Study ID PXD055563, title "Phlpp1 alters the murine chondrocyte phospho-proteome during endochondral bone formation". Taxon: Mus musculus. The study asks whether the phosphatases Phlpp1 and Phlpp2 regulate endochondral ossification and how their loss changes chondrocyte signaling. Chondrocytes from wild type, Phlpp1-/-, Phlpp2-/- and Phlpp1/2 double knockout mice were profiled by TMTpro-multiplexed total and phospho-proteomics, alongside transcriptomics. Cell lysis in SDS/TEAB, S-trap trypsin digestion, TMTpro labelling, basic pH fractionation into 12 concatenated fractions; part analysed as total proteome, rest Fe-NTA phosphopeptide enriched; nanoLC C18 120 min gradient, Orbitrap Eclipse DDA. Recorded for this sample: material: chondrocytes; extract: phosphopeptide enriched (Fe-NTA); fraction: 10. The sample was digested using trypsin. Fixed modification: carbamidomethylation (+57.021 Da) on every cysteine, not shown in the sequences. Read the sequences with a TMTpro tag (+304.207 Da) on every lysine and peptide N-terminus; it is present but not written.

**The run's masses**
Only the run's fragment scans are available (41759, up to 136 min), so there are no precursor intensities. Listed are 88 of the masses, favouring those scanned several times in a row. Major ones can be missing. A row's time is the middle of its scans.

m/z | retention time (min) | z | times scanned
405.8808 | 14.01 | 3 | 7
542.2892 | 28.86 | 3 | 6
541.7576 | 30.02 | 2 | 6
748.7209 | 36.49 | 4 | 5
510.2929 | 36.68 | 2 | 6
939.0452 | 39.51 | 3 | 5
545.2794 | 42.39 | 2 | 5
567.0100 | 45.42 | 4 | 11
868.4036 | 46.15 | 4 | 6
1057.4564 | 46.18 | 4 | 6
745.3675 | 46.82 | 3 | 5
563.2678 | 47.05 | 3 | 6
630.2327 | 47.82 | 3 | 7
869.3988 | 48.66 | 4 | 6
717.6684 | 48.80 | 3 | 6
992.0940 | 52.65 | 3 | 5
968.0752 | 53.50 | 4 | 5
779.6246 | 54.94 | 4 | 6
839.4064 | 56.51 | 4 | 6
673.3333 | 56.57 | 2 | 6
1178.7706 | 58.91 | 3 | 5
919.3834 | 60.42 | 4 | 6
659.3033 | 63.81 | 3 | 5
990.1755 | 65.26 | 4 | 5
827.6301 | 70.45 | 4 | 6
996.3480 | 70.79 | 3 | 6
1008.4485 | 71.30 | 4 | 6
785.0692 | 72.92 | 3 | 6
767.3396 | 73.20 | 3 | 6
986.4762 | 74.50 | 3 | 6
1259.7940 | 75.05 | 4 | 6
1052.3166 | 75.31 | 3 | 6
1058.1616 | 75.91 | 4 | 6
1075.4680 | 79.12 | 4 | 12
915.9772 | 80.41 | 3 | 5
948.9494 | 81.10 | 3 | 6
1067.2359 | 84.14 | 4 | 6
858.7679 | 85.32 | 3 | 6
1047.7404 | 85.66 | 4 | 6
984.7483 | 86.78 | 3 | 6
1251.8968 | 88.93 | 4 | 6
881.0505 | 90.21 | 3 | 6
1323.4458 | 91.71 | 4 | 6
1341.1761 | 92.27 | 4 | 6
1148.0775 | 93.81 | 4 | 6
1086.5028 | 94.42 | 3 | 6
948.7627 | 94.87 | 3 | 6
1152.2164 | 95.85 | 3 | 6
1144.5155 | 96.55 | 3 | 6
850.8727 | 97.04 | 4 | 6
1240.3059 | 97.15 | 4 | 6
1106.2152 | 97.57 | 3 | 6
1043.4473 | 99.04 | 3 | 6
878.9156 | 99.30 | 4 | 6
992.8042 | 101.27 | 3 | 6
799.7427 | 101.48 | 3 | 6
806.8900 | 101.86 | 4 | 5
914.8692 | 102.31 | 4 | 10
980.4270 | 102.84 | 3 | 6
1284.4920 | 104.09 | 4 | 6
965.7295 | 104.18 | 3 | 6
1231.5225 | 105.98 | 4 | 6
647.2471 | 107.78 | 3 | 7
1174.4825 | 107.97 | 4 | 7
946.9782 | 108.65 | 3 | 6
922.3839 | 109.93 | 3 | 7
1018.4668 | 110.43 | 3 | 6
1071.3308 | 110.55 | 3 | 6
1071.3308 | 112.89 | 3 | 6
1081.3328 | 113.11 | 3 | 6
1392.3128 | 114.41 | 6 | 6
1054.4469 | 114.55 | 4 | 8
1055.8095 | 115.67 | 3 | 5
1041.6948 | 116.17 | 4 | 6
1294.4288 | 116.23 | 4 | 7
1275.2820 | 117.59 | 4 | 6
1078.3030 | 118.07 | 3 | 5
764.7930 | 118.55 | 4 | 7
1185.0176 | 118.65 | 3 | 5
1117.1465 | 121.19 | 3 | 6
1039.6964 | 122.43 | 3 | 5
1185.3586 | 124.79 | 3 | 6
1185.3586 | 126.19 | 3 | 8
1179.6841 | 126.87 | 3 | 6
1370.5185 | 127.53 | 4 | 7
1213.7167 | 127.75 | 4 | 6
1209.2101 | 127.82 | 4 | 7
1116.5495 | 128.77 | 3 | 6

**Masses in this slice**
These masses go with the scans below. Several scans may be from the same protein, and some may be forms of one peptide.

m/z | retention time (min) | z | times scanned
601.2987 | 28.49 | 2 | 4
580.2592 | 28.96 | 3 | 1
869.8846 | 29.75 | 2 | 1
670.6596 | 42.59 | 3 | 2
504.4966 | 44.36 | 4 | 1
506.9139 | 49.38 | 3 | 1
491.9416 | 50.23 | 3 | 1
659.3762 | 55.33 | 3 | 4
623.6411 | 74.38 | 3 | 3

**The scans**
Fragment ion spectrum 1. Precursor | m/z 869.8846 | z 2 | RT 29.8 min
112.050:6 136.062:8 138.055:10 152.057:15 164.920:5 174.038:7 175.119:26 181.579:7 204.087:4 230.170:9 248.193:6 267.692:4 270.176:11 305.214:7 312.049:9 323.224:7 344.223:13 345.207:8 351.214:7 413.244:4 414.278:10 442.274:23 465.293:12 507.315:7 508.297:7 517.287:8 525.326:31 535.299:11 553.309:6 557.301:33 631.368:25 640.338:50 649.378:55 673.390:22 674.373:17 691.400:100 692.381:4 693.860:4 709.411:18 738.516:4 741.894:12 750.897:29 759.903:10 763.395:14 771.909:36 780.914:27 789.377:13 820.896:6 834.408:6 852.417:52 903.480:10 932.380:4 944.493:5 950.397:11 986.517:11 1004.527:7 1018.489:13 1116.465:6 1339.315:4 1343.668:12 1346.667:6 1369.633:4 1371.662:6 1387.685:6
Labelled peaks: y1 at 175.119 | y4 at 525.326 | y6 at 789.377 | b1 at 442.274 | b2 at 557.301 | b5 at 950.397 | y4-H2O at 507.315 | y4-NH3 at 508.297 | y6-H3PO4 at 691.400 | y8-H3PO4 at 903.480 | b3-H3PO4 at 640.338 | b5-H3PO4 at 852.417 | b5-H2O at 932.380 | b7-H3PO4 at 1116.465 | a1 at 414.278 | prec-H3PO4^2+ at 820.896 | PPR internal at 351.214 | cleaved tag at 305.214
Best match: HDT(ph)PDPS(ph)PPRR
Certainty: confident, 99%

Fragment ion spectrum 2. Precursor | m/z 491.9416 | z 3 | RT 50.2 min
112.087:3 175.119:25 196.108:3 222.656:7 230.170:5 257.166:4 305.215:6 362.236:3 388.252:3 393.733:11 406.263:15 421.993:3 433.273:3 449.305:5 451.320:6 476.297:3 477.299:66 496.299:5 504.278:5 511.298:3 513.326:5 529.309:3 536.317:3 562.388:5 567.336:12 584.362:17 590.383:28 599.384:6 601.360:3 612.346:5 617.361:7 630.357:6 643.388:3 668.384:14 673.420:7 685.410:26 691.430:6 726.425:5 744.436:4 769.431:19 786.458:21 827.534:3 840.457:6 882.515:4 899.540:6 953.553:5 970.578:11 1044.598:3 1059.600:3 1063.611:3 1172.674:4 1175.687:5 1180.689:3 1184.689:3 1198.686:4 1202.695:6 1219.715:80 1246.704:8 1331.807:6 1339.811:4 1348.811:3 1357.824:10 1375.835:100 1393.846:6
Labelled peaks: y1 at 175.119 | y3^2+ at 222.656 | b1 at 406.263 | b2 at 477.299 | b3 at 590.383 | b4 at 691.430 | y4-H3PO4 at 513.326 | y4-H3PO4^2+ at 257.166 | y5-H3PO4 at 584.362 | y6-H3PO4 at 685.410 | y7-H3PO4 at 786.458 | y7-H3PO4^2+ at 393.733 | y8-H3PO4 at 899.540 | y9-H3PO4 at 970.578 | b4-H2O at 673.420 | b9-H3PO4^2+ at 601.360 | a2 at 449.305 | a3 at 562.388 | immonium R-NH3 at 112.087 | cleaved tag at 305.215
Best match: TAITTAS(ph)IRR
Certainty: confident, 99%

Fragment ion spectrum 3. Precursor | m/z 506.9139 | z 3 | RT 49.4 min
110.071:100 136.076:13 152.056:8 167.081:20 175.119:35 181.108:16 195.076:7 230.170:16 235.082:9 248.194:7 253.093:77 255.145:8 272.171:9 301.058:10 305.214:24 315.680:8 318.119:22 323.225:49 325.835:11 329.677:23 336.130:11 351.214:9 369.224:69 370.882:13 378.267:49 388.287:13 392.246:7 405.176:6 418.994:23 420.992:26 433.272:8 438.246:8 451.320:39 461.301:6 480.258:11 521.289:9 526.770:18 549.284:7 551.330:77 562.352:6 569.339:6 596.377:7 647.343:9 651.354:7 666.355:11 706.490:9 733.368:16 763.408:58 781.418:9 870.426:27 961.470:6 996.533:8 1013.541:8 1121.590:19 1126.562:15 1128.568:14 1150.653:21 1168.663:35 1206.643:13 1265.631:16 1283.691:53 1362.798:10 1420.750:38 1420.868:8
Labelled peaks: y1 at 175.119 | y2 at 272.171 | y3 at 369.224 | b3^2+ at 329.677 | b5 at 870.426 | y2-NH3 at 255.145 | y3-H2O at 351.214 | y4-H3PO4 at 438.246 | y5-H3PO4 at 551.330 | y6-H3PO4 at 666.355 | y7-H3PO4 at 763.408 | b7-H3PO4^2+ at 526.770 | immonium H at 110.071 | cleaved tag at 305.214
Best match: HDTPDLS(ph)PPR
Certainty: confident, 99%

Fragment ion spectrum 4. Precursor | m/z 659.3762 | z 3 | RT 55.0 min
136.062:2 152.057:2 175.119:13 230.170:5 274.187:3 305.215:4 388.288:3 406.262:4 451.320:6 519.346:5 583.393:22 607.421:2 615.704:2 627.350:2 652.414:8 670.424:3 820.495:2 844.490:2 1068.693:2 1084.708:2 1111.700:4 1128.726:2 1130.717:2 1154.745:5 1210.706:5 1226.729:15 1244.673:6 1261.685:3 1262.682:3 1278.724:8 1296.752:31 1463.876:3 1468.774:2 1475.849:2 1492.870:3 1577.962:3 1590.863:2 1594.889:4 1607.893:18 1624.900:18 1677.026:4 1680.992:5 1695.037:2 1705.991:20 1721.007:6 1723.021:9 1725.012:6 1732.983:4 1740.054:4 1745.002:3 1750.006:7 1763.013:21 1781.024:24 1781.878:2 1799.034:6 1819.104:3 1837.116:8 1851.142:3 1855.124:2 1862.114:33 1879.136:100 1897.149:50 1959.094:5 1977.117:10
Labelled peaks: y1 at 175.119 | y2 at 274.187 | y5 at 583.393 | b7 at 1111.700 | b8 at 1226.729 | y6-H3PO4 at 652.414 | cleaved tag at 305.215
Best match: RVPAVQRDS(ph)PVIVR
Certainty: fairly confident, 90%

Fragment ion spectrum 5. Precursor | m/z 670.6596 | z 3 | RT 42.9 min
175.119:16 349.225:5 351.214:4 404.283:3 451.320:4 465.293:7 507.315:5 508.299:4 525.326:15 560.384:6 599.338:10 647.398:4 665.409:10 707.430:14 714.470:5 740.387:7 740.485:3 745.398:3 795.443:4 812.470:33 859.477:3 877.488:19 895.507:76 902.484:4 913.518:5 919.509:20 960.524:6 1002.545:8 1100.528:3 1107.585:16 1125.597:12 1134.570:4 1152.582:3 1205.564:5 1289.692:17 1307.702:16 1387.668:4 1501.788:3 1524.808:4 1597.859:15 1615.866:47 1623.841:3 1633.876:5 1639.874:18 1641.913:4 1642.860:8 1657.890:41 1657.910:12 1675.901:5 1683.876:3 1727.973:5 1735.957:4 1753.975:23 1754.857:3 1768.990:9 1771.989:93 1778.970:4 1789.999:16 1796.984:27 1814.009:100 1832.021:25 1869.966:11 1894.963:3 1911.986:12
Labelled peaks: y1 at 175.119 | y4 at 525.326 | b1 at 404.283 | b2 at 560.384 | b3^2+ at 349.225 | b4 at 812.470 | b7 at 1205.564 | y4-H2O at 507.315 | y4-NH3 at 508.299 | y6-H3PO4 at 707.430 | y8-H3PO4 at 919.509 | y9-H3PO4 at 1100.528 | b4-NH3 at 795.443 | b5-H3PO4 at 895.507 | b7-H3PO4 at 1107.585 | b9-H3PO4 at 1387.668 | PPR internal at 351.214
Best match: VRHDT(ph)PDLS(ph)PPRR
Certainty: confident, 99%

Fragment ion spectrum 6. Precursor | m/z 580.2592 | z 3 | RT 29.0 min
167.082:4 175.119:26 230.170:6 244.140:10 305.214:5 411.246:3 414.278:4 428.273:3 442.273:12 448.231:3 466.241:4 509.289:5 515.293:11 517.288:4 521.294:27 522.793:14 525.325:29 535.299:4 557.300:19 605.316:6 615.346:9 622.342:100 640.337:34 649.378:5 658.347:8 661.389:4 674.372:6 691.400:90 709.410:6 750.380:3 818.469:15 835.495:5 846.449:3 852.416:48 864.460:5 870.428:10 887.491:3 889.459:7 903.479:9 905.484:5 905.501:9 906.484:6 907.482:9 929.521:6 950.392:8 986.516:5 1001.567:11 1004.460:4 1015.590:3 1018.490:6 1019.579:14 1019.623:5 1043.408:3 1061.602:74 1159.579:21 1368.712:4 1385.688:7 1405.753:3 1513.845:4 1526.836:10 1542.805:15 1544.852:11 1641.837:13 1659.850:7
Same neutral mass as scan 1, at another charge. The peaks in common include that scan's b1, b2, b5, y1 and y4.
Labelled peaks: y1 at 175.119 | y3 at 428.273 | y4 at 525.325 | b1 at 442.273 | b2 at 557.300 | b5 at 950.392 | y3-NH3 at 411.246 | y6-H3PO4 at 691.400 | y8-H3PO4 at 903.479 | b3-H3PO4 at 640.337 | b5-H3PO4 at 852.416 | a1 at 414.278 | cleaved tag at 305.214
Best match: HDT(ph)PDPS(ph)PPRR
Certainty: confident, 99%

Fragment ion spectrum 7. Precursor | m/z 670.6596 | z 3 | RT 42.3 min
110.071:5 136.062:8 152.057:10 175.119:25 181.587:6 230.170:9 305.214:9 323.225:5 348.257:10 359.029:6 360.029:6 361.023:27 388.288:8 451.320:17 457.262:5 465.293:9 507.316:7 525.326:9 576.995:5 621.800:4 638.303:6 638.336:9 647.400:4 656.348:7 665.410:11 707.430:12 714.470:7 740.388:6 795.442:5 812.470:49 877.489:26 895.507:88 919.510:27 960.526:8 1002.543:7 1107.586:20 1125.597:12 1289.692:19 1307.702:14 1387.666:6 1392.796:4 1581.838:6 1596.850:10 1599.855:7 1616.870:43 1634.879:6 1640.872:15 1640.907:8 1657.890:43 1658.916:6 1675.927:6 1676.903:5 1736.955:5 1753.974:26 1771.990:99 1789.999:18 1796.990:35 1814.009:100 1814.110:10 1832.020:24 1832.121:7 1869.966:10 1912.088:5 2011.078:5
Same precursor as scan 5. Recurring here: that scan's b4, y1 and y4.
Labelled peaks: y1 at 175.119 | y4 at 525.326 | b4 at 812.470 | y4-H2O at 507.316 | y6-H3PO4 at 707.430 | y8-H3PO4 at 919.510 | b4-NH3 at 795.442 | b5-H3PO4 at 895.507 | b7-H3PO4 at 1107.586 | b9-H3PO4 at 1387.666 | immonium H at 110.071 | cleaved tag at 305.214
Best match: VRHDT(ph)PDLS(ph)PPRR
Certainty: fairly confident, 90%

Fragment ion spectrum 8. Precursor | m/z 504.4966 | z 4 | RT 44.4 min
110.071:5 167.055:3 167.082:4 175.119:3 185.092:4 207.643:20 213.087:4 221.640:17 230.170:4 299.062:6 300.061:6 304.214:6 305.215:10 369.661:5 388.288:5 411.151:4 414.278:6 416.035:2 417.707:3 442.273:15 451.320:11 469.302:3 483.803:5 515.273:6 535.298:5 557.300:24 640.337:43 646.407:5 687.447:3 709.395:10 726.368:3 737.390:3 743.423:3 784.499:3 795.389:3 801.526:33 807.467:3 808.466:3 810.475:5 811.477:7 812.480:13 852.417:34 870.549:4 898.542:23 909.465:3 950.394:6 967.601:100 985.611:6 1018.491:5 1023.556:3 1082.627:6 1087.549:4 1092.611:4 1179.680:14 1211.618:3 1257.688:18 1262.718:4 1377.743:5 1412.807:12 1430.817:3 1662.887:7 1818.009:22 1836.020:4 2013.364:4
Labelled peaks: y1 at 451.320 | y2^2+ at 304.214 | y4 at 801.526 | b1 at 442.273 | b1^2+ at 221.640 | b2 at 557.300 | b3^2+ at 369.661 | b5 at 950.394 | y3-NH3 at 687.447 | y4-NH3 at 784.499 | y5-H3PO4 at 870.549 | y6-H3PO4 at 967.601 | y7-H3PO4 at 1082.627 | y8-H3PO4 at 1179.680 | b3-H3PO4 at 640.337 | b4-H3PO4 at 737.390 | b5-H3PO4 at 852.417 | a1 at 414.278 | PD-CO internal at 185.092 | PD internal at 213.087 | immonium H at 110.071 | cleaved tag at 305.215
Best match: HDT(ph)PDPS(ph)PPRK
Certainty: confident, 99%

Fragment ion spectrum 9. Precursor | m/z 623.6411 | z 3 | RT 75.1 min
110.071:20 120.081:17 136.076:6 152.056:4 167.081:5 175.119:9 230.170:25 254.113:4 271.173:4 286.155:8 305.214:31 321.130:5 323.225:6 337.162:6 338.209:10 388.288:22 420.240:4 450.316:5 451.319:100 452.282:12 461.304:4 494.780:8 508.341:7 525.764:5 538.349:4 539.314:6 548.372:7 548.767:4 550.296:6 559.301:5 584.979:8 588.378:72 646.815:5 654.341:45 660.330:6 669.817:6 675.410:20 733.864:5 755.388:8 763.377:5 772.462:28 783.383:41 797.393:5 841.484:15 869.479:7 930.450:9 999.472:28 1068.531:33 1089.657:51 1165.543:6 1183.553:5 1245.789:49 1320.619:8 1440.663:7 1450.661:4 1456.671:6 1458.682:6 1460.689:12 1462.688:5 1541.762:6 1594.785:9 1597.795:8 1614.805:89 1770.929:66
Labelled peaks: y1 at 451.319 | y2 at 588.378 | y3 at 675.410 | y3^2+ at 338.209 | y4 at 772.462 | b1 at 452.282 | b2 at 539.314 | b3 at 654.341 | b4 at 783.383 | b5 at 930.450 | y5-H3PO4 at 841.484 | y6-H3PO4^2+ at 494.780 | y7-H3PO4^2+ at 559.301 | y9-H3PO4^2+ at 660.330 | b6-H3PO4 at 999.472 | b8-H3PO4 at 1183.553 | b9-H3PO4 at 1320.619 | a4 at 755.388 | immonium H at 110.071 | immonium F at 120.081 | cleaved tag at 305.214
Best match: FSDEFS(ph)PSHK
Certainty: confident, 99%

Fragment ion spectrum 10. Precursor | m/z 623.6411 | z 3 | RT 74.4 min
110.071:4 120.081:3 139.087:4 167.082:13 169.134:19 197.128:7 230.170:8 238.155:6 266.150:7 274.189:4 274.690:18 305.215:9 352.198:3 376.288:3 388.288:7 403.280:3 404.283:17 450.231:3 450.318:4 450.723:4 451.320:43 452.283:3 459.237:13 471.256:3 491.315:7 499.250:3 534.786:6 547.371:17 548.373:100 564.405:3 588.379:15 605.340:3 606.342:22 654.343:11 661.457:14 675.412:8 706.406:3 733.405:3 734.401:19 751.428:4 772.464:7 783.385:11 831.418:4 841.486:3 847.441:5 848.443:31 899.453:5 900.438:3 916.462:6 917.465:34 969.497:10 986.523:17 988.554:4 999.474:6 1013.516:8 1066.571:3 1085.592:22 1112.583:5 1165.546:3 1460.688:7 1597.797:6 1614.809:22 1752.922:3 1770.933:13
Same precursor as scan 9. Shared peaks include scan 9's b1, b3, b4, y1, y2, y3 and y4.
Labelled peaks: y1 at 451.320 | y2 at 588.379 | y3 at 675.412 | y4 at 772.464 | b1 at 452.283 | b3 at 654.343 | b4 at 783.385 | y5-H3PO4 at 841.486 | y6-H3PO4 at 988.554 | b6-H3PO4 at 999.474 | immonium H at 110.071 | immonium F at 120.081 | cleaved tag at 305.215
Best match: FSDEFS(ph)PSHK
Certainty: confident, 99%

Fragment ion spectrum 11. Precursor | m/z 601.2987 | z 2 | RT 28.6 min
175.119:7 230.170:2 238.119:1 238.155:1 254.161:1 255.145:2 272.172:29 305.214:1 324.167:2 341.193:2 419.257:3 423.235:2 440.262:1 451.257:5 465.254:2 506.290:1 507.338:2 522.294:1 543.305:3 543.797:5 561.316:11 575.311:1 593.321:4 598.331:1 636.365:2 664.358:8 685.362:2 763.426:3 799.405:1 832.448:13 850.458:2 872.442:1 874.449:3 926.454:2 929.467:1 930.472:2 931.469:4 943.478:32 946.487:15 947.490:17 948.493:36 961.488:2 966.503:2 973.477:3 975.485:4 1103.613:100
Labelled peaks: y1 at 175.119 | y2 at 272.172 | b1 at 419.257 | b2 at 506.290 | b3 at 593.321 | b4 at 664.358 | b5 at 763.426 | y2-H2O at 254.161 | y2-NH3 at 255.145 | y3-H3PO4 at 341.193 | y4-H3PO4 at 440.262 | y6-H3PO4 at 598.331 | y7-H3PO4 at 685.362 | b3-H2O at 575.311 | b6-H3PO4 at 832.448 | a4 at 636.365 | cleaved tag at 305.214
Best match: NSSAVS(ph)PR
Certainty: confident, 99%

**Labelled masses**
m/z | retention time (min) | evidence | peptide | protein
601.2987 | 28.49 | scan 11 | NSSAVS(ph)PR | Bud13
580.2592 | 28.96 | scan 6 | HDT(ph)PDPS(ph)PPRR | Bud13
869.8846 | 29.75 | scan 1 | HDT(ph)PDPS(ph)PPRR | Bud13
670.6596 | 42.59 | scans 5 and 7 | VRHDT(ph)PDLS(ph)PPRR | Bud13
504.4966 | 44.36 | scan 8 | HDT(ph)PDPS(ph)PPRK | Bud13
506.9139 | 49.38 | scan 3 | HDTPDLS(ph)PPR | Bud13
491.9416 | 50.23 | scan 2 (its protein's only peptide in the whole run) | TAITTAS(ph)IRR | Hycc2 (rests on one peptide)
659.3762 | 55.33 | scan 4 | RVPAVQRDS(ph)PVIVR | Cic
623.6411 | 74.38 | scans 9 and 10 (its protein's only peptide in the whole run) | FSDEFS(ph)PSHK | Ddx50 (rests on one peptide)

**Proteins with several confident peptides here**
- Scans 1, 3, 5, 6, 7, 8 and 11: 5 peptides of BUD13 homolog (Bud13, Q8R149). These scans cover residues 142-152, 181-204 and 246-253 of its 637 residues.